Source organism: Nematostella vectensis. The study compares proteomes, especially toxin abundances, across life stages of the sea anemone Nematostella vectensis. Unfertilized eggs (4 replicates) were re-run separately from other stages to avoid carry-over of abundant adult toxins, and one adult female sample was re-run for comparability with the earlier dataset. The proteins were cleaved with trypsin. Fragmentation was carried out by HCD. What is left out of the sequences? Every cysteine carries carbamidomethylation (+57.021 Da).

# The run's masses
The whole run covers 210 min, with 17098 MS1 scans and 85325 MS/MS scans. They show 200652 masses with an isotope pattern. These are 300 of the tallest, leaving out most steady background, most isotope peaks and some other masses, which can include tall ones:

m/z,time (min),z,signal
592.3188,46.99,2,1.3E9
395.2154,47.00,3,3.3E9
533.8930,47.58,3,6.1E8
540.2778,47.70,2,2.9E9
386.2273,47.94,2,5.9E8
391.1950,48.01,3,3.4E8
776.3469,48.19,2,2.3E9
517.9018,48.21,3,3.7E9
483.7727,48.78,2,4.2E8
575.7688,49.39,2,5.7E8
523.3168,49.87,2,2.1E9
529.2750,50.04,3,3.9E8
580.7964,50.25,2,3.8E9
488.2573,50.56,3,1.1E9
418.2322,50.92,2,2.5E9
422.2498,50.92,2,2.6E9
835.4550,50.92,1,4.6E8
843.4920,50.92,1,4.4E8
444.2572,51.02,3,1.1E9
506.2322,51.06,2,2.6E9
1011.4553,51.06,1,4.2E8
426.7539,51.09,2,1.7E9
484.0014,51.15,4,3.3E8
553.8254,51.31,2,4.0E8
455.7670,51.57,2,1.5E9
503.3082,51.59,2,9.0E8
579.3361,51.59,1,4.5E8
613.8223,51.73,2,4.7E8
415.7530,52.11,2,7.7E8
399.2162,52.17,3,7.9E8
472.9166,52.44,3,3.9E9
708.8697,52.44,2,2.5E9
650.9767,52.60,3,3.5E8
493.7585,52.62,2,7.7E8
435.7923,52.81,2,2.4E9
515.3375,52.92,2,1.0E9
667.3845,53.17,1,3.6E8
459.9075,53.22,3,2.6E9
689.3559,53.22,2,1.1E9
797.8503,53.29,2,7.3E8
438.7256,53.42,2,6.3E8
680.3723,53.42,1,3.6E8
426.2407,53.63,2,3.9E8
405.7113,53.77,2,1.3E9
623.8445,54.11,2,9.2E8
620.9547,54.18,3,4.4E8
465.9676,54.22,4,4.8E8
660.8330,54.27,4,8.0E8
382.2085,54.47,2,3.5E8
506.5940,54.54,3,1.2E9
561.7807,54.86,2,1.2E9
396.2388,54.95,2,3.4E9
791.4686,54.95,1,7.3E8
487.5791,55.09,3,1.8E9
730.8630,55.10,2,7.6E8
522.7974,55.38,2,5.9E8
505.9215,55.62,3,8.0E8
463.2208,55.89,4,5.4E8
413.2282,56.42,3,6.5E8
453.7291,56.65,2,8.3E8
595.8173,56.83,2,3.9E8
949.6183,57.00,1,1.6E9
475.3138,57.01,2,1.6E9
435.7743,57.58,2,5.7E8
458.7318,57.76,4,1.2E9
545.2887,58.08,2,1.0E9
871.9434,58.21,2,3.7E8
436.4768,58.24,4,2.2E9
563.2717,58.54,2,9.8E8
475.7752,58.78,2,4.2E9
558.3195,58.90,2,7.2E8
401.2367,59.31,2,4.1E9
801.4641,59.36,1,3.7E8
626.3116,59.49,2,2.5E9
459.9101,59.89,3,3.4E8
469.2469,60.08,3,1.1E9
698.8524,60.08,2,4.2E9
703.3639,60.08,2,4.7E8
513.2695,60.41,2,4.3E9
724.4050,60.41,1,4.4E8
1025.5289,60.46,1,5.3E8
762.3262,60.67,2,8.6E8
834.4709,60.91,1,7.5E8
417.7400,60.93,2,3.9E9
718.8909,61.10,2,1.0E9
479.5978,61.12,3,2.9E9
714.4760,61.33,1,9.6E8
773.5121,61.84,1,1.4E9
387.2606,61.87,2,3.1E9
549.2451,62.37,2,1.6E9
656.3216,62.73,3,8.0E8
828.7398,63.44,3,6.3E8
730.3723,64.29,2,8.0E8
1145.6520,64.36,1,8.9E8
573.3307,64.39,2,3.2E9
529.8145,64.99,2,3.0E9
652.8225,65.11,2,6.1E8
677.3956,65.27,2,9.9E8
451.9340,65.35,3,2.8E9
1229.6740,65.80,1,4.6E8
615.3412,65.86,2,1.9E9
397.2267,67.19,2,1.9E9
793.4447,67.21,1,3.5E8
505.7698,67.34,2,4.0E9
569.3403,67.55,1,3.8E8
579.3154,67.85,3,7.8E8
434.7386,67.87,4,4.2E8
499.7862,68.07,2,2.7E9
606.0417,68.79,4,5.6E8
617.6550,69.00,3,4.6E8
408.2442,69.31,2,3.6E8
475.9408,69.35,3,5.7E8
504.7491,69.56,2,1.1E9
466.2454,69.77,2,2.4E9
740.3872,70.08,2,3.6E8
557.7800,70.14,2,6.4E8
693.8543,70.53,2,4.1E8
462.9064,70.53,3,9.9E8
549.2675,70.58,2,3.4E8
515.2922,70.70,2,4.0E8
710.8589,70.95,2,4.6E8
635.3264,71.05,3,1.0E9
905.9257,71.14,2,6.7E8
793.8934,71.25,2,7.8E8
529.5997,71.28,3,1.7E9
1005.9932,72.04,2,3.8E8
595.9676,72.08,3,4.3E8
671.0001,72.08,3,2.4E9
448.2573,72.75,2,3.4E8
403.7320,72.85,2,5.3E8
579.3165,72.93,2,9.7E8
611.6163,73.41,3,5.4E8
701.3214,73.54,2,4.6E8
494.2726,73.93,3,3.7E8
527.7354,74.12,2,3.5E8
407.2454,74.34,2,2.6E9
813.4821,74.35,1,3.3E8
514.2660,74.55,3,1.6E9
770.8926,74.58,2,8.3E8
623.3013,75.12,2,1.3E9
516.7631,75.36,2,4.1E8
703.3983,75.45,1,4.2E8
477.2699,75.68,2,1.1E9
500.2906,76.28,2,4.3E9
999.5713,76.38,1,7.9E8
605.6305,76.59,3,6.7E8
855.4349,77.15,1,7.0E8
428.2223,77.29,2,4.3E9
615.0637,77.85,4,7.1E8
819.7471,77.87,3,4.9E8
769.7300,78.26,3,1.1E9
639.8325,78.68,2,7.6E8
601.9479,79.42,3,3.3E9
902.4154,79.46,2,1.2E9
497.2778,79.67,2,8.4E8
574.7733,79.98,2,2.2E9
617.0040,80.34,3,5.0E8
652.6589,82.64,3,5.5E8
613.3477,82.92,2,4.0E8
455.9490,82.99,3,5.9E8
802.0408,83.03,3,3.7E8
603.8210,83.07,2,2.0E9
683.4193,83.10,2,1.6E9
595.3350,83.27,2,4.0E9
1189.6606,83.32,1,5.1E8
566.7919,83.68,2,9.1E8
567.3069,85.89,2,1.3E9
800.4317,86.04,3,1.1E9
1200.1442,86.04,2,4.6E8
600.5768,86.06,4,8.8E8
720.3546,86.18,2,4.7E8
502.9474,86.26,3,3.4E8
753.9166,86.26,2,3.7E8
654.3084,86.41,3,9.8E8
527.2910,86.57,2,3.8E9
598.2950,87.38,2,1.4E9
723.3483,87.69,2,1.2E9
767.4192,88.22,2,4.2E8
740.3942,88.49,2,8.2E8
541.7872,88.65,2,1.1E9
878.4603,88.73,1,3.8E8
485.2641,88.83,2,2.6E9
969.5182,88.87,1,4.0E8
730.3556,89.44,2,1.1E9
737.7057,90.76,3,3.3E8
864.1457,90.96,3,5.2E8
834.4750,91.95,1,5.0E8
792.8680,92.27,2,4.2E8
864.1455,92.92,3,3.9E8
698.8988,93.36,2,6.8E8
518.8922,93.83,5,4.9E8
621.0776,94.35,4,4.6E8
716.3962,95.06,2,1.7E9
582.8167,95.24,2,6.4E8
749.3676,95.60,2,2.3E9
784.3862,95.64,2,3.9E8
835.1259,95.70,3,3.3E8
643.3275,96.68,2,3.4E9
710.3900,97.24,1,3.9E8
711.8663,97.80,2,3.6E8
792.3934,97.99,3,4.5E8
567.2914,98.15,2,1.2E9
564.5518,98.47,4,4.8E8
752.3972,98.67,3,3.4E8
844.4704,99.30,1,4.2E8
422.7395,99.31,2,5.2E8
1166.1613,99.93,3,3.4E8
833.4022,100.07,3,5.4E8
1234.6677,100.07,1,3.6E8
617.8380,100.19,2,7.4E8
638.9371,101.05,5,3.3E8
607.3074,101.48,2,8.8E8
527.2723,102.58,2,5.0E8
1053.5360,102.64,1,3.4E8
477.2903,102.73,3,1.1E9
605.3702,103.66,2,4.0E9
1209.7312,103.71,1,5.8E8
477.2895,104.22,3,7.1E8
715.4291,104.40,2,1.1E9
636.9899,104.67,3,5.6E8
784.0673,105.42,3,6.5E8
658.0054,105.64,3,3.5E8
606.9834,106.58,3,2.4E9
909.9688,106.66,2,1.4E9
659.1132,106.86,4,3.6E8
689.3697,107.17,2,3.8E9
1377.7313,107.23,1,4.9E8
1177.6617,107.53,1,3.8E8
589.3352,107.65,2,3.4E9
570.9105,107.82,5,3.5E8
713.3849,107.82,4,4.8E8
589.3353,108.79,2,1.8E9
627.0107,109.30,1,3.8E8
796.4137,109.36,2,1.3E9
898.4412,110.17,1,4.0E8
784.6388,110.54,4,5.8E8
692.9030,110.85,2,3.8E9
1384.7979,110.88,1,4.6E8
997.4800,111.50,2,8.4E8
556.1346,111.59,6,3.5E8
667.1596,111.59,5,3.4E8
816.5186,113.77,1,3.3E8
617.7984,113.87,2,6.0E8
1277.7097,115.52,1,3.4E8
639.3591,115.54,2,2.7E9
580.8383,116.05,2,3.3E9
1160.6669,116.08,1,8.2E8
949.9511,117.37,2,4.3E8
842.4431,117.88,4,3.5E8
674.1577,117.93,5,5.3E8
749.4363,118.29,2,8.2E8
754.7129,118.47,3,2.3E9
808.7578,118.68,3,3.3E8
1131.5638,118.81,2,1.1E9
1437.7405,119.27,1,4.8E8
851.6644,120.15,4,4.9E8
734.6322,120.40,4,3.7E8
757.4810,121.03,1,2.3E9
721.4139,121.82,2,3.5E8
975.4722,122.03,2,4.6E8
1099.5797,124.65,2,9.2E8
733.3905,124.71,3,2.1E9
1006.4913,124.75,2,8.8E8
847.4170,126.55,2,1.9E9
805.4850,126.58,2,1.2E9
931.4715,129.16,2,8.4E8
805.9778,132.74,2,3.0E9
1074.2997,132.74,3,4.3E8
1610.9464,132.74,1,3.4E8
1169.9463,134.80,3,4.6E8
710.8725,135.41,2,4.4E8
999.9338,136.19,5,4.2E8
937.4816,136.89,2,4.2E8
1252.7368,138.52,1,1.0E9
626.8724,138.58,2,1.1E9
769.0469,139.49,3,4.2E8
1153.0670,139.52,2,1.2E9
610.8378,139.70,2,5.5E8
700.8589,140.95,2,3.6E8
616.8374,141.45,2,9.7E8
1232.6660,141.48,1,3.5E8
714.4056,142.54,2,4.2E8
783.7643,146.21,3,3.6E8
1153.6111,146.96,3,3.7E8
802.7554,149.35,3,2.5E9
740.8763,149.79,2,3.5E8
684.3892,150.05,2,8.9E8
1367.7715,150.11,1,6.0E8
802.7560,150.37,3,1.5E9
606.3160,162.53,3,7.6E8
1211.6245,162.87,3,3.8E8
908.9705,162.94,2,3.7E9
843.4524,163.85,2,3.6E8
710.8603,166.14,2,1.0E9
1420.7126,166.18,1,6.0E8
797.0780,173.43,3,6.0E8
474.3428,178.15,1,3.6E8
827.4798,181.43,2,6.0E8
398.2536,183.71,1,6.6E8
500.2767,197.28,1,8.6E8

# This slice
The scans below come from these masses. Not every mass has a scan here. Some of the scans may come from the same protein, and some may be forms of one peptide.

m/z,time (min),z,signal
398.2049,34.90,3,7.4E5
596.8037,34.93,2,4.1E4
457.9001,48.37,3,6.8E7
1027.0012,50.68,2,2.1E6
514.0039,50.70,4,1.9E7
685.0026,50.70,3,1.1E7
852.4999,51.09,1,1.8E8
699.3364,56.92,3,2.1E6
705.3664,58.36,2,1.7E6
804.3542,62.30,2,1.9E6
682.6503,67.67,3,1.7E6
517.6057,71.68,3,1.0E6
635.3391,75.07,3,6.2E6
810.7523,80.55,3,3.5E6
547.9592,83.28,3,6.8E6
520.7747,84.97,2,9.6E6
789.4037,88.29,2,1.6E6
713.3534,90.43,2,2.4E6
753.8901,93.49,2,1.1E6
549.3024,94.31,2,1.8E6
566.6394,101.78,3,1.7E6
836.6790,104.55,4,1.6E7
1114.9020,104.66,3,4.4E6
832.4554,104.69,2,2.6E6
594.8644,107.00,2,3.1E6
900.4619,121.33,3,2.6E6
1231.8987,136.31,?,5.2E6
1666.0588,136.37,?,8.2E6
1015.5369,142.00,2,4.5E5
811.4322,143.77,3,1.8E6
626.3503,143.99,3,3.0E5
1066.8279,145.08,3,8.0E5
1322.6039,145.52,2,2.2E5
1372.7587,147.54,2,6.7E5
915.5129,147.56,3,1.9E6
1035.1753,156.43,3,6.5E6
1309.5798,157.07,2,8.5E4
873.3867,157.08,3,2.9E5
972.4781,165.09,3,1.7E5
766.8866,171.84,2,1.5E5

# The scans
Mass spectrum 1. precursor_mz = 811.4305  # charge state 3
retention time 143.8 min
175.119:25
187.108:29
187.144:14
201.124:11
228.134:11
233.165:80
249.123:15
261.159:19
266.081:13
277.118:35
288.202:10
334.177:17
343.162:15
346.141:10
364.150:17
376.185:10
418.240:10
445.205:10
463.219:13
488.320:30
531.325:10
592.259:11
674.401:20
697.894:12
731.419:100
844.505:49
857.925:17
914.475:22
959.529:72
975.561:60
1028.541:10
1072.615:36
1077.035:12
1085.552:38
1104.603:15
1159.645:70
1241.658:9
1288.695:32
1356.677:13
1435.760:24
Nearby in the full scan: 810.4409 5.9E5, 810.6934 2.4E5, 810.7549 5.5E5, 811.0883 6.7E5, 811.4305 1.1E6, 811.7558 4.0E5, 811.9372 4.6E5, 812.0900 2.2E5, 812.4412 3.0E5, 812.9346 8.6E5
Peptide: FIDNLLNLMDHEPSFLLGSVR with an M+2 precursor
Certainty: good
Runners-up: none close
Protein: Vacuolar fusion protein MON1 homolog (NEMVEDRAFT_v1g111422, A7SAR3)
Interpreted peaks:
a2 233.165
y9 975.561
y19 2+ 1085.552
y1 175.119
y16 2+ 914.475
b2 261.159
y15 2+ 857.925
int. IDN 343.162
y10 1104.603
y12 1356.677
y19-NH3 2+ 1077.035
y4 418.240
y5 531.325
b3 376.185
y11 1241.658

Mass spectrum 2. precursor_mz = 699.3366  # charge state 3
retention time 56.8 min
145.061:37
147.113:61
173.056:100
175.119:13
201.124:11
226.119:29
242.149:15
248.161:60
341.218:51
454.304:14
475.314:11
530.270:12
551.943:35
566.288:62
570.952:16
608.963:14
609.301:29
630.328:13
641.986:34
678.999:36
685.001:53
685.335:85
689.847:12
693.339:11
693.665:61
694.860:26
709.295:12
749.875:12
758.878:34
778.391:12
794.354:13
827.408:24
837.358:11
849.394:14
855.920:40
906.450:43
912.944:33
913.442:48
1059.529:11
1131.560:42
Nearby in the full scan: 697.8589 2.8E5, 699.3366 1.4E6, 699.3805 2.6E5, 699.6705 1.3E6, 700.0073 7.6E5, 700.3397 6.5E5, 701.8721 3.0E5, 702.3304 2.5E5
Peptide: [Carbamyl]-EVNGHEGAKPQQACWLTK
Certainty: good
Runners-up: none close
Protein: Coronin (NEMVEDRAFT_v1g12130, A7SAI2)
Interpreted peaks:
b1 173.056
y9 2+ 566.288
parent-NH3 3+ 693.665
y1 147.113
y2 248.161
y16 2+ iso1 913.442
y7 906.450
y9 1131.560
y15 2+ 855.920
a1 145.061
y17 3+ 641.986
y13 2+ 758.878
y16 2+ 912.944
int. PQ 226.119
y16 3+ iso1 609.301
y14 2+ 827.408
y15 3+ 570.952
y16 3+ 608.963
y10 2+ 630.328
y13-H2O 2+ 749.875
y6 778.391
b6 709.295
parent-H2O 3+ 693.339
b8 837.358

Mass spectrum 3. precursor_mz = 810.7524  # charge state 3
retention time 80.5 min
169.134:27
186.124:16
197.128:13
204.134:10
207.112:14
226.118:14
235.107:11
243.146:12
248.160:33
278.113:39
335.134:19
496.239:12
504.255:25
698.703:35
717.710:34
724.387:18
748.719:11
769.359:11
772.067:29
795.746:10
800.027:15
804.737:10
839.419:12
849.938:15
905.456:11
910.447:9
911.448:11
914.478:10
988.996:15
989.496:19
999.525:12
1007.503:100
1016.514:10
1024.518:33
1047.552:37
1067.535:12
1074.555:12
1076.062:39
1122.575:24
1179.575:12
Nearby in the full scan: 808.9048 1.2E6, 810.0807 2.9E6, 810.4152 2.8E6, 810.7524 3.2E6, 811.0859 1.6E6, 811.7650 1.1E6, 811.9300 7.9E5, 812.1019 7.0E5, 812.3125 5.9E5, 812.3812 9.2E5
Peptide: GKPVAGSMRPDQALNNLAIYEGK with an M+1 precursor
Certainty: speculative
Runners-up: GKPVAGSMRPDQALN[Deamidated]NLAIYEGK - speculative
Protein: Dynein heavy chain, cytoplasmic (NEMVEDRAFT_v1g241316, A7RXA1), if the peptide is right
Interpreted peaks for the leading candidate:
y19 2+ 1024.518
y21 2+ 1122.575
y18 2+ iso1 989.496
b2 186.124
y18 2+ 988.996
y4 496.239
y21 3+ 748.719
y2 204.134

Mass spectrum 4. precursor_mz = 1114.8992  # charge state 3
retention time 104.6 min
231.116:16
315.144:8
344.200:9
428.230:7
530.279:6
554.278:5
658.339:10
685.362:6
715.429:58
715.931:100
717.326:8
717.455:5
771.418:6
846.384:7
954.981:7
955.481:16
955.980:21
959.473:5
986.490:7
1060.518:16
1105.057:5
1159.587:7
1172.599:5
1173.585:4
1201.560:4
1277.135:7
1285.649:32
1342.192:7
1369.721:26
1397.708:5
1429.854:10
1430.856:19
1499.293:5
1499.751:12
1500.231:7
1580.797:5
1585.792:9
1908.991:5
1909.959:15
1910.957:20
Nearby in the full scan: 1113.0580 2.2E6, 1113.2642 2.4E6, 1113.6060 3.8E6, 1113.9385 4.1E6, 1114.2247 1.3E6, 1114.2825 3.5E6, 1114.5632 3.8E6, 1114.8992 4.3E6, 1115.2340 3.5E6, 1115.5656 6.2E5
Peptide: VMIWQIPEHGLHSNISEPLVTLEYHQNR with an M+2 precursor
Certainty: good
Runners-up: none close
Protein: Coronin (NEMVEDRAFT_v1g12130, A7SAI2)
Interpreted peaks:
y22 2+ 1285.649
y11 1369.721
b2 231.116
y8 1060.518
b5 658.339
y13 1585.792
b3 344.200
y6 846.384
y23 2+ 1342.192
int. IWQ 428.230
y22-NH3 2+ 1277.135
b17 2+ 986.490
y9 1159.587
b6 771.418
y11 2+ 685.362
b4 530.279
y7 959.473
y24-NH3 2+ 1397.708
y4 554.278
y20 2+ 1172.599
b10-H2O 1173.585

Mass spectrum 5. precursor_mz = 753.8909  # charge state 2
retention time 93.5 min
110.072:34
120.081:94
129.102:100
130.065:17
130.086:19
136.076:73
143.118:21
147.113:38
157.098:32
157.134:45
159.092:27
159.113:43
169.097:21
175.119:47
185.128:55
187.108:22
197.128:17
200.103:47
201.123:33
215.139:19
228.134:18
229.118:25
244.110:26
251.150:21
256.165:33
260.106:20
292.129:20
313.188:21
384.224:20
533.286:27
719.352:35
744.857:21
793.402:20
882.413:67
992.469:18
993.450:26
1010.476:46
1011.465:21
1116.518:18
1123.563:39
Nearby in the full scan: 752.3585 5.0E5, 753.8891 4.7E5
Peptide: AIAQLQYADMLNR
Certainty: firm
Runners-up: none close
Protein: Dynein heavy chain, cytoplasmic (NEMVEDRAFT_v1g241316, A7RXA1)
Interpreted peaks:
Y immonium 136.076
y7 882.413
b2 185.128
y1 175.119
y8 1010.476
a2 157.134
y9 1123.563
y6 719.352
b3 256.165
y4 533.286
y8-NH3 993.450
int. IAQ 313.188
b4 384.224
y8-H2O 992.469

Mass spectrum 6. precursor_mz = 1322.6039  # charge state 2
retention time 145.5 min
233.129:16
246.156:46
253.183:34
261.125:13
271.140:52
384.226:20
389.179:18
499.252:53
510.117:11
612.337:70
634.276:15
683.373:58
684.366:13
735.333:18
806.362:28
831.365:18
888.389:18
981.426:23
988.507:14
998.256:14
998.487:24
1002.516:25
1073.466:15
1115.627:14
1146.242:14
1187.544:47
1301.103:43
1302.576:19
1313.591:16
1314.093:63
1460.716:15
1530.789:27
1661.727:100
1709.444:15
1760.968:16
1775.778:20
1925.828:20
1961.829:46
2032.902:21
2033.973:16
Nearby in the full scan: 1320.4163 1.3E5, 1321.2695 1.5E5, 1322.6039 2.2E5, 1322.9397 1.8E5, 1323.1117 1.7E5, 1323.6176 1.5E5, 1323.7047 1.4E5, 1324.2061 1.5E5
Peptide: [Carbamyl]-GAVLDLAWNPFDDHMIATGSEDAR
Certainty: good
Runners-up: none close
Protein: Coronin (NEMVEDRAFT_v1g12130, A7SAI2)
Interpreted peaks:
y15 1661.727
b6 612.337
parent-NH3 2+ 1314.093
b7 683.373
b5 499.252
b3 271.140
y11 1187.544
y17 1961.829
y2 246.156
y8 806.362
y17 2+ 981.426
y18 2032.902
y16 1775.778
b4 384.226
y12 1302.576
y15 2+ 831.365
y16 2+ 888.389
y7 735.333
parent-H2O 2+ 1313.591
y6 634.276

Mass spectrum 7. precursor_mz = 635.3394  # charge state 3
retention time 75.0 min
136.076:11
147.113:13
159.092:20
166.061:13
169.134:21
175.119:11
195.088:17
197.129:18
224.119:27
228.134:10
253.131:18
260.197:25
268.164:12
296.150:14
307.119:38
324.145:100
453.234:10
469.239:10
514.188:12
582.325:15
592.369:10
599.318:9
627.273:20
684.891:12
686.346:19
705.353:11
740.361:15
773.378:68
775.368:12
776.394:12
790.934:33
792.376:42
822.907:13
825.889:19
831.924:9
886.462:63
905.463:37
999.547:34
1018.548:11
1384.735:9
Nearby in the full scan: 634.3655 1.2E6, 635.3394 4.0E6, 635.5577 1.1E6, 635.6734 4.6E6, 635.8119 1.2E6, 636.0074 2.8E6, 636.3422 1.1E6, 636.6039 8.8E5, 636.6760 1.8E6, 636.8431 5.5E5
Peptide: WHPVASNILLSSSHDLK
Certainty: firm
Runners-up: none close
Protein: Coronin (NEMVEDRAFT_v1g12130, A7SAI2)
Interpreted peaks:
b2 324.145
y7 773.378
y8 886.462
b7 792.376
b8 905.463
y9 999.547
y15 2+ 790.934
y2 260.197
int. PV-CO 169.134
W immonium 159.092
y6 686.346
int. PV 197.129
int. PVASNI 582.325
b15 2+ 822.907
y1 147.113
int. PVA 268.164
b9 1018.548
b8 2+ 453.234
int. PVASN 469.239
int. NI 228.134
y13 1384.735
y5 599.318

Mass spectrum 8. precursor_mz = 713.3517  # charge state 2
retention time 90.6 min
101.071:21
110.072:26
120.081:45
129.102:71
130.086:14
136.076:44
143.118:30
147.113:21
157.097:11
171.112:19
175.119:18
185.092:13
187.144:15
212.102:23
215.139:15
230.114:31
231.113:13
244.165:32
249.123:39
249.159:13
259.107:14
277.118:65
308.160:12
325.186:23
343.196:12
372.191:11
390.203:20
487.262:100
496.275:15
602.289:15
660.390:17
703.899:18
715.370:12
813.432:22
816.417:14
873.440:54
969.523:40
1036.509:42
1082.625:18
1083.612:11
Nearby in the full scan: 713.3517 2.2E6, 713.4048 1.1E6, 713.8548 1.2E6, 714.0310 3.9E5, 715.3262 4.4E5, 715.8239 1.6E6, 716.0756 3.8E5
Peptide: EFLYGTLDPNTR
Certainty: firm
Runners-up: none close
Protein: Dynein heavy chain, cytoplasmic (NEMVEDRAFT_v1g241316, A7RXA1)
Interpreted peaks:
y4 487.262
b2 277.118
y8 873.440
F immonium 120.081
Y immonium 136.076
b9 1036.509
a2 249.123
int. PN 212.102
b3 390.203
y1 175.119
int. TL 215.139
int. TL-CO 187.144
y5 602.289
b2-H2O 259.107
y7 816.417
y6 715.370
b3-H2O 372.191

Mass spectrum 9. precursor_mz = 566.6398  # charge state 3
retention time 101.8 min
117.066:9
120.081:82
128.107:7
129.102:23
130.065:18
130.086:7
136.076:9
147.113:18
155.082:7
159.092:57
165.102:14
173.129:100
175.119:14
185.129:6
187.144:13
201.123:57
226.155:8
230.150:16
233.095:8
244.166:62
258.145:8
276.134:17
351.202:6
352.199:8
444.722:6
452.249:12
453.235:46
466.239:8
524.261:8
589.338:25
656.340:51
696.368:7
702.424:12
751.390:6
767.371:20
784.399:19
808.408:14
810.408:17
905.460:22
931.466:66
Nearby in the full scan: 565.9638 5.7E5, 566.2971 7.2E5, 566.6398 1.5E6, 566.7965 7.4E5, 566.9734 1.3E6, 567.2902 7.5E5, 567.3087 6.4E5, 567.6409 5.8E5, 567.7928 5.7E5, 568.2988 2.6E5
Peptide: TLHTTAANWLTMIPK
Certainty: firm
Runners-up: none close
Protein: Dynein heavy chain, cytoplasmic (NEMVEDRAFT_v1g241316, A7RXA1)
Interpreted peaks:
y2 244.166
W immonium 159.092
y5 589.338
y1-H2O 129.102
y1 147.113
b8 810.408
a2 187.144
y6 702.424
b3 352.199
y2-H2O 226.155
b7 696.368
y1-NH3 130.086
Apparently also in the isolation window: DLPGNLWYR/2 at m/z 567.29, with y1 175.119, y3 524.261, y5 751.390, y6 808.408, y7 905.460

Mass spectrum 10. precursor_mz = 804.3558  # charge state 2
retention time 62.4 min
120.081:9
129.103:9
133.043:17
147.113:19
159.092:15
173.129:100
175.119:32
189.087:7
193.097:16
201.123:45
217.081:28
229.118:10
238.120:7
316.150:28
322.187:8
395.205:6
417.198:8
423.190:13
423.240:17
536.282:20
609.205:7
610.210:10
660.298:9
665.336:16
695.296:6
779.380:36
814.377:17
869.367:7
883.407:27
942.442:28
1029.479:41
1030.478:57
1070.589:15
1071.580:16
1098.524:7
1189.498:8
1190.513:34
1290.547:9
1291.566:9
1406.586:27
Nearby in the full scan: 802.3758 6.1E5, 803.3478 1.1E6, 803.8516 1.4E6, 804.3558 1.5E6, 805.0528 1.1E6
Peptide: SLDTCSYNNQTFR with an M+2 precursor
Certainty: firm
Runners-up: none close
Protein: Dynein heavy chain, cytoplasmic (NEMVEDRAFT_v1g241316, A7RXA1)
Interpreted peaks:
a2 173.129
y8 iso1 1030.478
b2 201.123
y8 1029.479
y6 779.380
y1 175.119
y7 942.442
b3 316.150
int. DT 217.081
y3 423.240
C(cam) immonium 133.043
y5 665.336
int. LD 229.118
y10 1290.547
F immonium 120.081
y2 322.187
y9 1189.498
b4 417.198
int. DT-CO 189.087

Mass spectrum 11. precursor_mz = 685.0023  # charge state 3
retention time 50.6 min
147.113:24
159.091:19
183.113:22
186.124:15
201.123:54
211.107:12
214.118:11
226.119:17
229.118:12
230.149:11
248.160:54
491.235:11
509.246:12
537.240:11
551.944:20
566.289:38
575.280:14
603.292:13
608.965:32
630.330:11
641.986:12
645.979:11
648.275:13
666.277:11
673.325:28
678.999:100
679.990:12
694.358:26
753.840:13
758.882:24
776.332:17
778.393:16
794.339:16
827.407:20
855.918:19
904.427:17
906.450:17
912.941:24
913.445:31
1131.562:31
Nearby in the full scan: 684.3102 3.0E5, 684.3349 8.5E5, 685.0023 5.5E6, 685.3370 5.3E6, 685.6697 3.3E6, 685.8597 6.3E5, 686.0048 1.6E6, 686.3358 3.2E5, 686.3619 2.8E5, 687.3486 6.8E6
Relative to scan 2, the neutral mass is about 43.00 Da lighter. Shared peaks include scan 2's y9 2+, y10 2+, y13 2+, y14 2+, y15 2+, y16 2+, y16 3+ and y17 3+. Shifted by that mass: scan 2's b6 to 666.277, b8 to 794.339.
Peptide: EVNGHEGAKPQQACWLTK
Certainty: firm
Runners-up: none close
Protein: Coronin (NEMVEDRAFT_v1g12130, A7SAI2)
Interpreted peaks:
parent-H2O 3+ 678.999
y2 248.160
a2 201.123
y9 2+ 566.289
y16 3+ 608.965
y16 2+ iso1 913.445
y9 1131.562
y12 2+ 694.358
y16 2+ 912.941
y1 147.113
y13 2+ 758.882
y14 2+ 827.407
W immonium 159.091
y15 2+ 855.918
y7 906.450
int. PQ 226.119
b9-H2O 904.427
b8-H2O 776.332
b8 794.339
y6 778.393
int. VN-CO 186.124
b14 2+ 753.840
b6-H2O 648.275
b2 229.118
y8-NH3 2+ 509.246
y17 3+ 641.986
b2-H2O 211.107
b6 666.277
y10 2+ 630.330
b5 537.240
int. VN 214.118
y2-H2O 230.149

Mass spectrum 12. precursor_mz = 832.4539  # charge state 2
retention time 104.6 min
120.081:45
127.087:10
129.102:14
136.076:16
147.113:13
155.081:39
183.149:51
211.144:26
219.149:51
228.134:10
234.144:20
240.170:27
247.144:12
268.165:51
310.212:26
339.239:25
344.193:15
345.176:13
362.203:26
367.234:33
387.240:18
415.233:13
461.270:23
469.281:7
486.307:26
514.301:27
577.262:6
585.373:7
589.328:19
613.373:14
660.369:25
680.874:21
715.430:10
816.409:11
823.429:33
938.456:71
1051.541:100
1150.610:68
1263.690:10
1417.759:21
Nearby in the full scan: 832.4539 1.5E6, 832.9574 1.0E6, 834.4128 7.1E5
Peptide: VFGPIVIDYAQVQSK
Certainty: firm
Runners-up: none close
Protein: Dynein heavy chain, cytoplasmic (NEMVEDRAFT_v1g241316, A7RXA1)
Interpreted peaks:
y9 1051.541
y8 938.456
y10 1150.610
int. GPI 268.165
int. PI-CO 183.149
a2 219.149
F immonium 120.081
int. GP 155.081
int. GPIV 367.234
y7 823.429
b5 514.301
y3 362.203
a5 486.307
int. PI 211.144
int. PIV 310.212
y6 660.369
y4 461.270
y13 1417.759
y12 2+ 680.874
y2 234.144
y5 589.328
Y immonium 136.076
y3-H2O 344.193
y1-H2O 129.102
b6 613.373
y1 147.113
int. FGPI 415.233
y3-NH3 345.176
b2 247.144
int. QV 228.134
int. GP-CO 127.087
y11 1263.690
a6 585.373

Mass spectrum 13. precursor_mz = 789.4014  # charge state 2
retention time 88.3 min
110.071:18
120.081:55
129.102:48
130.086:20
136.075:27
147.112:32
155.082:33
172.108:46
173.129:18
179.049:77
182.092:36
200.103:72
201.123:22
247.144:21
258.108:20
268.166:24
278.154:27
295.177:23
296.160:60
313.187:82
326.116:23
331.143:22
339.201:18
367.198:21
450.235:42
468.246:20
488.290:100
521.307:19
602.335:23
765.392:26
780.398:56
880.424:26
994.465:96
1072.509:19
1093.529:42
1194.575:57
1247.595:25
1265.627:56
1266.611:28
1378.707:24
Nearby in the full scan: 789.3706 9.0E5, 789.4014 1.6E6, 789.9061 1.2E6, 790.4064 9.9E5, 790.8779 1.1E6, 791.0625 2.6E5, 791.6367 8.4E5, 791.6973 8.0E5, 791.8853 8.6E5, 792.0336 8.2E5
Peptide: QALATVNDYNPLMK
Certainty: firm
Runners-up: none close
Protein: Dynein heavy chain, cytoplasmic (NEMVEDRAFT_v1g241316, A7RXA1)
Interpreted peaks:
y4 488.290
y8 994.465
b3 313.187
b2 200.103
b3-NH3 296.160
y10 1194.575
parent-H2O 2+ 780.398
y11 1265.627
y1-H2O 129.102
a2 172.108
y9 1093.529
b2-H2O 182.092
y1 147.112
Y immonium 136.075
y2 278.154
y6 765.392
y7 880.424
y11-H2O 1247.595
y12 1378.707
b3-H2O 295.177
y5 602.335
int. TV 201.123
b4-NH3 367.198
y1-NH3 130.086
b5-NH3 468.246
b10-H2O 1072.509
int. TV-CO 173.129

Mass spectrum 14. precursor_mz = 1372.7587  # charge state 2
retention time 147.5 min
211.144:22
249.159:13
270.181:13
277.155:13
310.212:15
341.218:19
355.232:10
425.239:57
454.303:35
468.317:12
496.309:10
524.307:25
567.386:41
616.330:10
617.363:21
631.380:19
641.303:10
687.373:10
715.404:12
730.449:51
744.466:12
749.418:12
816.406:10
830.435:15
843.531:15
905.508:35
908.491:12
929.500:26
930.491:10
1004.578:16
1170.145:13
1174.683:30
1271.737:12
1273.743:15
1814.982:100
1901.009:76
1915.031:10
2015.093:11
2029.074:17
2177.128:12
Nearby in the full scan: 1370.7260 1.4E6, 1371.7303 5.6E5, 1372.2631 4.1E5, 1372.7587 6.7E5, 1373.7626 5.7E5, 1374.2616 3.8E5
Peptide: AVVALLYIPDSDKSPLLNDFLAQIK with an M+1 precursor
Certainty: fair
Runners-up: none close
Protein: TATA-binding protein interacting (TIP20) domain-containing protein (NEMVEDRAFT_v1g128612, A7SR98), if the peptide is right
Interpreted peaks:
y17 1901.009
b7 730.449
b6 567.386
b5 454.303
y10 1174.683
b4 341.218
b8 843.531
b3 270.181
y11 1271.737

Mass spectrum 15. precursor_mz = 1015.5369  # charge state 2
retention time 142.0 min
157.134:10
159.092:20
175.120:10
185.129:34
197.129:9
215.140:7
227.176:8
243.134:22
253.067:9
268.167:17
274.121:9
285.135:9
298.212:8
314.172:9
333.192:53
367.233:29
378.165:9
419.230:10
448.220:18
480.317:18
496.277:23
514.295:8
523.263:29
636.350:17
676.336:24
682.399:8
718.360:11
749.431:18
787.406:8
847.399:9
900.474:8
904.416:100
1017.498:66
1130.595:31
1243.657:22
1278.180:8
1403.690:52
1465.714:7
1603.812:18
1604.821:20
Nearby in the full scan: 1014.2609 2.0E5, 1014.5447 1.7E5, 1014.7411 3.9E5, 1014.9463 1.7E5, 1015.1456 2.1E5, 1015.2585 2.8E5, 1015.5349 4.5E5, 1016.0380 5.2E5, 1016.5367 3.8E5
Peptide: LALESICLLLGEQAADWK
Certainty: firm
Runners-up: none close
Protein: Dynein heavy chain, cytoplasmic (NEMVEDRAFT_v1g241316, A7RXA1)
Interpreted peaks:
y8 904.416
y9 1017.498
y2 333.192
y12 1403.690
b2 185.129
y10 1130.595
b5-H2O 496.277
int. LE 243.134
y11 1243.657
W immonium 159.092
y14 iso1 1604.821
y3 448.220
y14 1603.812
y6 718.360
a2 157.134
y7 847.399
int. IC 274.121
int. ALE 314.172
b5 514.295
b3 298.212
b8 900.474
int. LL 227.176
b7 787.406
int. LE-CO 215.140

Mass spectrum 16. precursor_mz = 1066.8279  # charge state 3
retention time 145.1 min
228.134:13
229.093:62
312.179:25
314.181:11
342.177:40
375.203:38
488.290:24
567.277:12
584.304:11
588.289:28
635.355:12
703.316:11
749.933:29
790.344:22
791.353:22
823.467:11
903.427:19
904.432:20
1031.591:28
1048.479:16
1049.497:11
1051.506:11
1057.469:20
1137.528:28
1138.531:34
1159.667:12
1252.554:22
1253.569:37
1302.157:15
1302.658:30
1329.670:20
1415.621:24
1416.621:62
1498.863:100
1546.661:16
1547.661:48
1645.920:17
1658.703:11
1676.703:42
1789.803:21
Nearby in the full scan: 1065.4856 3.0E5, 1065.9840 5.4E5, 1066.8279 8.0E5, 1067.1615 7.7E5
Peptide: SELFQDDLYPDTLSDEPALTADEWLEGK with an M+1 precursor
Certainty: speculative
Runners-up: AYFSWTPPSDTGGMDIERYVIDNGRGHR with an M+1 precursor - speculative
Protein: Coronin (NEMVEDRAFT_v1g12130, A7SAI2), if the peptide is right
Interpreted peaks for the leading candidate:
y12 1329.670
y9 1048.479

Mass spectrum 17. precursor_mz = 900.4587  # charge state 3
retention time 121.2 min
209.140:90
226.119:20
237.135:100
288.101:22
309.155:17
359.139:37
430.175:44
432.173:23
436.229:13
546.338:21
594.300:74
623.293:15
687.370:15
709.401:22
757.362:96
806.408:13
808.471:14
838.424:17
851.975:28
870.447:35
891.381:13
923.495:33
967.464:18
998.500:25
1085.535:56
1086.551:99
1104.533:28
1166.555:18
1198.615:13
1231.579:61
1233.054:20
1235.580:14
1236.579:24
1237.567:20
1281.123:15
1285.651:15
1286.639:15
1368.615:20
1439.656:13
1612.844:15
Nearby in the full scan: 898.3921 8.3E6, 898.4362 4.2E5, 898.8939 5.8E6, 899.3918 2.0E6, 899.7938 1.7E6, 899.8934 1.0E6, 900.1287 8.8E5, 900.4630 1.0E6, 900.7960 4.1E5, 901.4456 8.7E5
Peptide: HVPVIYVDYPGATSLSQIYGTFNR with an M+2 precursor
Certainty: firm
Runners-up: none close
Protein: Dynein heavy chain, cytoplasmic (NEMVEDRAFT_v1g241316, A7RXA1)
Interpreted peaks:
b2 237.135
b9 1086.551
y6 757.362
a2 209.140
y5 594.300
y9 1085.535
y7 870.447
b8 923.495
y8 998.500
b6 709.401
b5 546.338
int. PGA 226.119
b15 1612.844
int. PVIYVD 687.370
y11 1285.651
b7 808.471
y15 2+ 806.408
y10 1198.615
y3 436.229

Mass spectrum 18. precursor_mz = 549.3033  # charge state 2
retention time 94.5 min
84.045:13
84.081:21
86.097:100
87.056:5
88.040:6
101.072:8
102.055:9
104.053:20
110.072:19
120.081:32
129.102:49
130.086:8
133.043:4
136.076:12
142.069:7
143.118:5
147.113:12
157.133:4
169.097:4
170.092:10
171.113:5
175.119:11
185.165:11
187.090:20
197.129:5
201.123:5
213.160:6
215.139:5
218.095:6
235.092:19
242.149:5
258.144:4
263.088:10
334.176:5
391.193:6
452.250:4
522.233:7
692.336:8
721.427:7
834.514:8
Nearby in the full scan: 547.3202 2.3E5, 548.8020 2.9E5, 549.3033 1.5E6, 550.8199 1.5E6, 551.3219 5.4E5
Peptide: unidentified

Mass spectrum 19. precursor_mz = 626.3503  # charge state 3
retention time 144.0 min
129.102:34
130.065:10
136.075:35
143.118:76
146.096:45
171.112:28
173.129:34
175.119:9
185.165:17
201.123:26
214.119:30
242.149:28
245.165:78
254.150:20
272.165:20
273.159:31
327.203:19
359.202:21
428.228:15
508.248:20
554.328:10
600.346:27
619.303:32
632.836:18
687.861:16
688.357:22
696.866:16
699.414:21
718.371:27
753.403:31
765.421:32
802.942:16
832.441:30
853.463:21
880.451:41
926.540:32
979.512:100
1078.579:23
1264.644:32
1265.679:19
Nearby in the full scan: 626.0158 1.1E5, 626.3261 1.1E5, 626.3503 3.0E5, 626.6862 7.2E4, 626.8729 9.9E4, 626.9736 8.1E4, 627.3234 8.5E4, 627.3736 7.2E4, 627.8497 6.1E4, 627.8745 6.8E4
Peptide: GLTVLQWVVDFSDRIK with an M+1 precursor
Certainty: firm
Runners-up: none close
Protein: Dynein heavy chain, cytoplasmic (NEMVEDRAFT_v1g241316, A7RXA1)
Interpreted peaks:
y8 979.512
a2 143.118
y7 880.451
y1-H2O 129.102
int. TV-CO 173.129
y10 1264.644
y6 765.421
y12 2+ 753.403
int. LQ 242.149
b2 171.112
y5-H2O 600.346
int. TV 201.123
y9 1078.579
y11-NH3 2+ 688.357
y14 2+ 853.463
b3 272.165
b3-H2O 254.150
y10 2+ 632.836
y13 2+ 802.942
y11-H2O 2+ 687.861
y11 2+ 696.866
int. LQW 428.228

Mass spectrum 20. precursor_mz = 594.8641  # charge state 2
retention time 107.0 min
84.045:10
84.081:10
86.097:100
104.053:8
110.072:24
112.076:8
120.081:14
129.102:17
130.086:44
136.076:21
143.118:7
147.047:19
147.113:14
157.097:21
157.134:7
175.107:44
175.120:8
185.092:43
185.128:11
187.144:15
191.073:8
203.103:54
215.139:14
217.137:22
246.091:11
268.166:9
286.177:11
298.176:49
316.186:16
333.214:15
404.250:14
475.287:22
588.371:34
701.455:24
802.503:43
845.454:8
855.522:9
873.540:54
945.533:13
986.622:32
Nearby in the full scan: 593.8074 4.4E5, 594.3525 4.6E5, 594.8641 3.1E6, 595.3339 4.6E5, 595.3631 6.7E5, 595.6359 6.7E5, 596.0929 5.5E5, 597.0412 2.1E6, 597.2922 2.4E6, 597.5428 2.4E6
Peptide: TTLATLLAASVK
Certainty: firm
Runners-up: none close
Protein: Dynein heavy chain, cytoplasmic (NEMVEDRAFT_v1g241316, A7RXA1)
Interpreted peaks:
L/I immonium 86.097
b2 203.103
y9 873.540
b3-H2O 298.176
a2 175.107
y1-NH3 130.086
b2-H2O 185.092
y8 802.503
y6 588.371
y10 986.622
y7 701.455
y5 475.287
y1-H2O 129.102
b3 316.186
y3 333.214
int. TL-CO 187.144
y1 147.113
y4 404.250
int. TL 215.139
int. LA 185.128
y6-NH3 2+ 286.177
K-NH3 immonium 84.081
y9-H2O 855.522
int. LA-CO 157.134

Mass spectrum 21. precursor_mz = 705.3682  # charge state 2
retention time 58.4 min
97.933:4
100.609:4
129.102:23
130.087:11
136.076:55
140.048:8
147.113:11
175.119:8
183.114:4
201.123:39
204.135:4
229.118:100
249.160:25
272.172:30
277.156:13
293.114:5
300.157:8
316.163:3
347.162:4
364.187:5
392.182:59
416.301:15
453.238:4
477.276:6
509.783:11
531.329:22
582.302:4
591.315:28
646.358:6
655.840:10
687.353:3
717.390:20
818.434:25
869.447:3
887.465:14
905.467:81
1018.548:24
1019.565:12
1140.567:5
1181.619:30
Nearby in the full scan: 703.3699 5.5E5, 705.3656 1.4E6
Peptide: VEYLSTADDRLK
Certainty: firm
Runners-up: none close
Protein: Dynein heavy chain, cytoplasmic (NEMVEDRAFT_v1g241316, A7RXA1)
Interpreted peaks:
b2 229.118
y8 905.467
b3 392.182
Y immonium 136.076
a2 201.123
y10 1181.619
y10 2+ 591.315
int. YL-CO 249.160
y7 818.434
y9 1018.548
y1-H2O 129.102
y4 531.329
y6 717.390
y3 416.301
y8-H2O 887.465
int. YL 277.156
y1-NH3 130.087
y9 2+ 509.783
y1 147.113
y11 2+ 655.840
y5 646.358
int. EY 293.114
a3 364.187
y10-H2O 2+ 582.302
y8 2+ 453.238

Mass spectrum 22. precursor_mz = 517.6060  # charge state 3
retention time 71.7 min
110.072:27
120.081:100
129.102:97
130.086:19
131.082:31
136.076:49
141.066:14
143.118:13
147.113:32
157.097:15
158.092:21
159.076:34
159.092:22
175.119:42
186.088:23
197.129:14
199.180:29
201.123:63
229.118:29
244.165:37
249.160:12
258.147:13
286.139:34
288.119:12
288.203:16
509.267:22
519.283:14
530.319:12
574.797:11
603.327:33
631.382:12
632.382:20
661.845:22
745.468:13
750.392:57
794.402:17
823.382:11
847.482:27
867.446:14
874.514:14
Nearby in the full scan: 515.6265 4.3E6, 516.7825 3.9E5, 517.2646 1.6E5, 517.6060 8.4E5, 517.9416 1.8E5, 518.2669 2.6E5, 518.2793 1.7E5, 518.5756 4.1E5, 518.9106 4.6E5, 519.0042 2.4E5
Peptide: VEGVEGICHVLNPK
Certainty: good
Runners-up: none close
Protein: Dynein heavy chain, cytoplasmic (NEMVEDRAFT_v1g241316, A7RXA1)
Interpreted peaks:
y1-H2O 129.102
a2 201.123
y2 244.165
b3 286.139
y1 147.113
b2 229.118
H immonium 110.072
y12 2+ 661.845
y1-NH3 130.086
y7 867.446
y9 2+ 519.283
a3 258.147
y10-H2O 2+ 574.797

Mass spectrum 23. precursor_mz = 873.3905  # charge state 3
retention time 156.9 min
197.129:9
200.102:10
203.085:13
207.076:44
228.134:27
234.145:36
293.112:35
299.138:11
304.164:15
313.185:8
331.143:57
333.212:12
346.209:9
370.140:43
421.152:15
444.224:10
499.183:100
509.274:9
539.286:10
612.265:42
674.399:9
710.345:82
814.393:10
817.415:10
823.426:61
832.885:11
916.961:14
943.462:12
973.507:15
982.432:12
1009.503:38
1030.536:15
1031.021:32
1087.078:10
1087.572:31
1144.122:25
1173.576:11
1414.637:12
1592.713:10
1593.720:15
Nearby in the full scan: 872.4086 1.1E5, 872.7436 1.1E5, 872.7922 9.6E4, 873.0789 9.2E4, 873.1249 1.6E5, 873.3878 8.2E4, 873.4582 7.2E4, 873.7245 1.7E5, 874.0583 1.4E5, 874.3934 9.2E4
Peptide: [Carbamyl]-YYEIVEDAPYCYWISNYQAK
Certainty: good
Runners-up: none close
Protein: Coronin (NEMVEDRAFT_v1g12130, A7SAI2)
Interpreted peaks:
b3 499.183
y6 710.345
y7 823.426
b1 207.076
b2 370.140
b4 612.265
y8 1009.503
int. YE 293.112
y12 iso1 1593.720
int. PYC 421.152
y12 1592.713
int. QA 200.102
y3 346.209
y4 509.274

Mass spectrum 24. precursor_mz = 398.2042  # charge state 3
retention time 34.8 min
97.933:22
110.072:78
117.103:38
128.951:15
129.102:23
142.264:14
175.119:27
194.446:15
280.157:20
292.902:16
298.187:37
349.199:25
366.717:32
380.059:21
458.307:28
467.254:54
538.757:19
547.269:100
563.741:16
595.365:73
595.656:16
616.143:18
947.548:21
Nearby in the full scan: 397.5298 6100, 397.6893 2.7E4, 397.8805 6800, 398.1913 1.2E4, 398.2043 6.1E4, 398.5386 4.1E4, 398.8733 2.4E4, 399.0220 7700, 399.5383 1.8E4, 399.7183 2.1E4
Peptide: VCSNHHGLIR
Certainty: firm
Runners-up: none close
Protein: Small ribosomal subunit protein uS14 (NEMVEDRAFT_v1g229213, A7S249)
Interpreted peaks:
y9 2+ 547.269
H immonium 110.072
y5 595.365
y8 2+ 467.254
y5 2+ 298.187
y6 2+ 366.717
y4 458.307
y1 175.119
y9-NH3 2+ 538.757

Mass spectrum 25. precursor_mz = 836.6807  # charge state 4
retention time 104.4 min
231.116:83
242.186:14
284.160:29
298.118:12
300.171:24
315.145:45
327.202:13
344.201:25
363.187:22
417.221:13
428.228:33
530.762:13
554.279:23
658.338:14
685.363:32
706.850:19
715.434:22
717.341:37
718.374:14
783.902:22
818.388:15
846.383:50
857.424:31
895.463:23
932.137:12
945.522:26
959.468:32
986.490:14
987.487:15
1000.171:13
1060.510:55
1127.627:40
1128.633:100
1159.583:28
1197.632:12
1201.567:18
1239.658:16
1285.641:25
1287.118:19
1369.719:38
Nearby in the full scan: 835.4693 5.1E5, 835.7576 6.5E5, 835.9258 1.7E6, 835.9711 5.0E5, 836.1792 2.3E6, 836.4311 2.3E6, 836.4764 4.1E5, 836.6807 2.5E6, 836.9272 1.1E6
Peptide: VMIWQIPEHGLHSNISEPLVTLEYHQNR with an M+3 precursor
Certainty: good
Runners-up: none close
Protein: Coronin (NEMVEDRAFT_v1g12130, A7SAI2)
Interpreted peaks:
b2 231.116
y8 1060.510
y6 846.383
int. WQ 315.145
y11 1369.719
y5 717.341
int. IWQ 428.228
y11 2+ 685.363
y7 959.468
y22 3+ 857.424
y9 1159.583
y22 2+ 1285.641
b3 344.201
int. IW 300.171
y4 554.279
b5 658.338
b17 2+ 986.490
y3 417.221
y8 2+ 530.762

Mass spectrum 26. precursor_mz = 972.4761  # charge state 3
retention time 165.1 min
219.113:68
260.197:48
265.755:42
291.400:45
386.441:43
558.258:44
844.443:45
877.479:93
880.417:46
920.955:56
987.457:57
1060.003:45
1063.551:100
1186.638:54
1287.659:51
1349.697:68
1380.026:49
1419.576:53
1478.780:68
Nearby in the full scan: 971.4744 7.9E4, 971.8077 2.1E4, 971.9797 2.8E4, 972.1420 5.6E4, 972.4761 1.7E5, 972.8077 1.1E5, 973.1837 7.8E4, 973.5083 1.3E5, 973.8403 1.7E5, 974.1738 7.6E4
Peptide: FAFPPSWLYVDNVEGEWGAFNDILK with an M+1 precursor
Certainty: tentative
Runners-up: none close
Protein: Dynein heavy chain, cytoplasmic (NEMVEDRAFT_v1g241316, A7RXA1), if the peptide is right
Interpreted peaks:
y9 1063.551
y8 877.479
b2 219.113
y2 260.197

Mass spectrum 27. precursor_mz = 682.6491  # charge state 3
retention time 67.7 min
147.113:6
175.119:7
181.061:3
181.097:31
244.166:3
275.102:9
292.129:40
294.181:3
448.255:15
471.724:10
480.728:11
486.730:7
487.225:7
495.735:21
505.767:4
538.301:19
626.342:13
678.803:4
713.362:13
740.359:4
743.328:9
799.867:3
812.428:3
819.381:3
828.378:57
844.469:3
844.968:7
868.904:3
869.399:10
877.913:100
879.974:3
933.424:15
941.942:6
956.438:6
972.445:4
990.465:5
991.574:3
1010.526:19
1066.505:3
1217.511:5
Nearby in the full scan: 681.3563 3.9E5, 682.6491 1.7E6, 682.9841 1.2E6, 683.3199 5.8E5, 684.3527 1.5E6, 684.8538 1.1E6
Peptide: YQVGLERDESESDISYR
Certainty: firm
Runners-up: none close
Protein: Dynein heavy chain, cytoplasmic (NEMVEDRAFT_v1g241316, A7RXA1)
Interpreted peaks:
y15 2+ 877.913
y14 2+ 828.378
b2 292.129
y4 538.301
y16-NH3 2+ 933.424
y7 869.399
b2-NH3 275.102
y12 2+ 743.328
y1 175.119
y16 2+ 941.942
y8 956.438
y6 740.359
y11 2+ 678.803
y14-H2O 2+ 819.381
y15-H2O 2+ 868.904
y13 2+ 799.867

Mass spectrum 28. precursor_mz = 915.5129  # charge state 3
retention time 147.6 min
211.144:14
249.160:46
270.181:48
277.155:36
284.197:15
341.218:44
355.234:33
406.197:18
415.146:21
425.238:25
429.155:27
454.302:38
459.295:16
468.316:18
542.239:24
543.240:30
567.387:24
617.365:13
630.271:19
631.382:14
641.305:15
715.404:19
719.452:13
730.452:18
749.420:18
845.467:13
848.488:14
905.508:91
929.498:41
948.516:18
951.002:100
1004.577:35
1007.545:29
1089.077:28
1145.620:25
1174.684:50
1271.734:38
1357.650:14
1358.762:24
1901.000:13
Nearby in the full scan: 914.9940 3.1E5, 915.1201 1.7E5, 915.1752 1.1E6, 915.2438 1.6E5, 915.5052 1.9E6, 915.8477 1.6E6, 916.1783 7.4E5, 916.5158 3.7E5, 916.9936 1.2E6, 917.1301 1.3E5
Peptide: AVVALLYIPDSDKSPLLNDFLAQIK with an M+1 precursor
Certainty: firm
Runners-up: none close
Protein: TATA-binding protein interacting (TIP20) domain-containing protein (NEMVEDRAFT_v1g128612, A7SR98)
Interpreted peaks:
y17 2+ 951.002
y10 1174.684
b3 270.181
int. LY-CO 249.160
b4 341.218
y11 1271.734
b5 454.302
int. LY 277.155
int. PDSDK 543.240
y18 2+ 1007.545
y19 2+ 1089.077
y20 2+ 1145.620
b6 567.387
y12 1358.762
int. PDSD 415.146
int. PDSDKS 630.271
b7 730.452
y8 948.516
y4 459.295
int. VAL 284.197
int. IP 211.144
y17 1901.000
y6 719.452

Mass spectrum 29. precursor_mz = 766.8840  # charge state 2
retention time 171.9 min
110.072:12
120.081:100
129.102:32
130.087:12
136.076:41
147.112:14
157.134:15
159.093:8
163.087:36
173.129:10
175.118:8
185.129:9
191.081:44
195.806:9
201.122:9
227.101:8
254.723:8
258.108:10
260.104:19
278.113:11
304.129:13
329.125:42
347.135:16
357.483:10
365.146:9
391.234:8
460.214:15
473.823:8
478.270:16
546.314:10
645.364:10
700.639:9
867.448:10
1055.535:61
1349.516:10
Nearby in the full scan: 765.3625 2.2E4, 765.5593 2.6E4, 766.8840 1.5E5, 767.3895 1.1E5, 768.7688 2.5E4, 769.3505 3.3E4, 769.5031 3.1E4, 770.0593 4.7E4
Peptide: [Carbamyl]-FSSISTEFLSLMK
Certainty: good
Runners-up: none close
Protein: Dynein heavy chain, cytoplasmic (NEMVEDRAFT_v1g241316, A7RXA1)
Interpreted peaks:
F immonium 120.081
y9 1055.535
b1 191.081
a1 163.087
y1-H2O 129.102
b2-H2O 260.104
b3-H2O 347.135
y4 478.270
b4-H2O 460.214
y1 147.112
y1-NH3 130.087
b2 278.113
int. SI-CO 173.129
y7 867.448
int. SI 201.122
b3 365.146
y3 391.234

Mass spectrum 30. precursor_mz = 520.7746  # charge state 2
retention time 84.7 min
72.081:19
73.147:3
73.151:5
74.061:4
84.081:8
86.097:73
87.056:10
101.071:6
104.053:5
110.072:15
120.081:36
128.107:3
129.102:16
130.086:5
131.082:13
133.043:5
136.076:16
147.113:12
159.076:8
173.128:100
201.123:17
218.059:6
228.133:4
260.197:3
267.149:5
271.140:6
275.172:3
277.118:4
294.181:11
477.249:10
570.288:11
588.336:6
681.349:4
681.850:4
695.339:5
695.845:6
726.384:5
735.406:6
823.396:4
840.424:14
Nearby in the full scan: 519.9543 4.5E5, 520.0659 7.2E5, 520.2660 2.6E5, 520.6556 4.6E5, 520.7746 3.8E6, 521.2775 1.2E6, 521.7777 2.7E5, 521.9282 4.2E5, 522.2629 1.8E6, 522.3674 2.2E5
Peptide: SAFFELAGAK
Certainty: firm
Runners-up: none close
Protein: Vacuolar fusion protein MON1 homolog (NEMVEDRAFT_v1g111422, A7SAR3)
Interpreted peaks:
L/I immonium 86.097
F immonium 120.081
y2-NH3 201.123
y1-H2O 129.102
a2 131.082
y1 147.113
K-NH3 immonium 84.081
b2 159.076
y7 735.406
y6 588.336
y1-NH3 130.086
b6 695.339
b8 823.396
y3 275.172

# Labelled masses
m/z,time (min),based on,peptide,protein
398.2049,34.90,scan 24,VCSNHHGLIR,Small ribosomal subunit protein uS14 (A7S249)
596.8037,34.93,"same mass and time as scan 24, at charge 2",VCSNHHGLIR,Small ribosomal subunit protein uS14 (A7S249)
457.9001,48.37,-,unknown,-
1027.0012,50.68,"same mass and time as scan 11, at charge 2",EVNGHEGAKPQQACWLTK,Coronin (A7SAI2)
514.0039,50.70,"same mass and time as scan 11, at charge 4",EVNGHEGAKPQQACWLTK,Coronin (A7SAI2)
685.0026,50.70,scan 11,EVNGHEGAKPQQACWLTK,Coronin (A7SAI2)
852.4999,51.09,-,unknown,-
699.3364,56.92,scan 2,[Carbamyl]-EVNGHEGAKPQQACWLTK,Coronin (A7SAI2)
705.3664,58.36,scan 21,VEYLSTADDRLK,"Dynein heavy chain, cytoplasmic (A7RXA1)"
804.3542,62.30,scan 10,SLDTCSYNNQTFR with an M+2 precursor,"Dynein heavy chain, cytoplasmic (A7RXA1)"
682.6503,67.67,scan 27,YQVGLERDESESDISYR,"Dynein heavy chain, cytoplasmic (A7RXA1)"
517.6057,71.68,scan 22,VEGVEGICHVLNPK,"Dynein heavy chain, cytoplasmic (A7RXA1)"
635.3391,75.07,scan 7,WHPVASNILLSSSHDLK,Coronin (A7SAI2)
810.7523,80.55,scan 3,GKPVAGSMRPDQALNNLAIYEGK with an M+1 precursor (only a guess),"Dynein heavy chain, cytoplasmic (A7RXA1), if the peptide is right"
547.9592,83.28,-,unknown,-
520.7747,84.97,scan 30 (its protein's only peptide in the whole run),SAFFELAGAK,Vacuolar fusion protein MON1 homolog (A7SAR3) (rests on one peptide)
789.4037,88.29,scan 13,QALATVNDYNPLMK,"Dynein heavy chain, cytoplasmic (A7RXA1)"
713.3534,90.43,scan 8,EFLYGTLDPNTR,"Dynein heavy chain, cytoplasmic (A7RXA1)"
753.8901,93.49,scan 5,AIAQLQYADMLNR,"Dynein heavy chain, cytoplasmic (A7RXA1)"
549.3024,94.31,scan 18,unknown,-
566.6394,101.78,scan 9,TLHTTAANWLTMIPK,"Dynein heavy chain, cytoplasmic (A7RXA1)"
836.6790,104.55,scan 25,VMIWQIPEHGLHSNISEPLVTLEYHQNR with an M+3 precursor,Coronin (A7SAI2)
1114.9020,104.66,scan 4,VMIWQIPEHGLHSNISEPLVTLEYHQNR with an M+2 precursor,Coronin (A7SAI2)
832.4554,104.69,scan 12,VFGPIVIDYAQVQSK,"Dynein heavy chain, cytoplasmic (A7RXA1)"
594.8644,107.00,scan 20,TTLATLLAASVK,"Dynein heavy chain, cytoplasmic (A7RXA1)"
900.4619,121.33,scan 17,HVPVIYVDYPGATSLSQIYGTFNR with an M+2 precursor,"Dynein heavy chain, cytoplasmic (A7RXA1)"
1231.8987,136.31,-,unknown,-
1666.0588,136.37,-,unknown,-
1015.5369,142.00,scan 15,LALESICLLLGEQAADWK,"Dynein heavy chain, cytoplasmic (A7RXA1)"
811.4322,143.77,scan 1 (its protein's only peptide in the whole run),FIDNLLNLMDHEPSFLLGSVR with an M+2 precursor,Vacuolar fusion protein MON1 homolog (A7SAR3) (rests on one peptide)
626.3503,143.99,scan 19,GLTVLQWVVDFSDRIK with an M+1 precursor,"Dynein heavy chain, cytoplasmic (A7RXA1)"
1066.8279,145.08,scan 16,SELFQDDLYPDTLSDEPALTADEWLEGK with an M+1 precursor (only a guess),"Coronin (A7SAI2), if the peptide is right"
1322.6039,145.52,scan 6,[Carbamyl]-GAVLDLAWNPFDDHMIATGSEDAR,Coronin (A7SAI2)
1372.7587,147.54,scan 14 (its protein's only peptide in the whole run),AVVALLYIPDSDKSPLLNDFLAQIK with an M+1 precursor (uncertain),"TATA-binding protein interacting (TIP20) domain-containing protein (A7SR98), if the peptide is right (rests on one peptide)"
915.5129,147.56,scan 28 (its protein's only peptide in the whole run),AVVALLYIPDSDKSPLLNDFLAQIK with an M+1 precursor,TATA-binding protein interacting (TIP20) domain-containing protein (A7SR98) (rests on one peptide)
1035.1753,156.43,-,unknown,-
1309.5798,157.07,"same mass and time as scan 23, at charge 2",[Carbamyl]-YYEIVEDAPYCYWISNYQAK,Coronin (A7SAI2)
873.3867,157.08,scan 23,[Carbamyl]-YYEIVEDAPYCYWISNYQAK,Coronin (A7SAI2)
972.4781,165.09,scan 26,FAFPPSWLYVDNVEGEWGAFNDILK with an M+1 precursor (uncertain),"Dynein heavy chain, cytoplasmic (A7RXA1), if the peptide is right"
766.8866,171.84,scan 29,[Carbamyl]-FSSISTEFLSLMK,"Dynein heavy chain, cytoplasmic (A7RXA1)"

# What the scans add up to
- Scans 1 and 30: 2 peptides of Vacuolar fusion protein MON1 homolog (NEMVEDRAFT_v1g111422, A7SAR3). These scans cover residues 125-145 and 252-261 of its 394 residues.
- Scans 2, 4, 6, 7, 11, 23 and 25: 5 peptides of Coronin (NEMVEDRAFT_v1g12130, A7SAI2). These scans cover residues 80-131, 137-153, 209-226 and 289-308 of its 394 residues. Scan 16 may belong here too.
- Scans 5, 8, 9, 10, 12, 13, 15, 17, 19, 20, 21, 22, 27 and 29: 14 peptides of Dynein heavy chain, cytoplasmic (NEMVEDRAFT_v1g241316, A7RXA1). These scans cover residues 326-339, 870-882, 1010-1026, 1107-1121, 1574-1586, 1717-1728, 2246-2259, 2264-2275, 2730-2753, 3319-3336, 3396-3408, 3550-3561, 4380-4394 and 4473-4488 of its 4655 residues. Scans 3 and 26 may belong here too.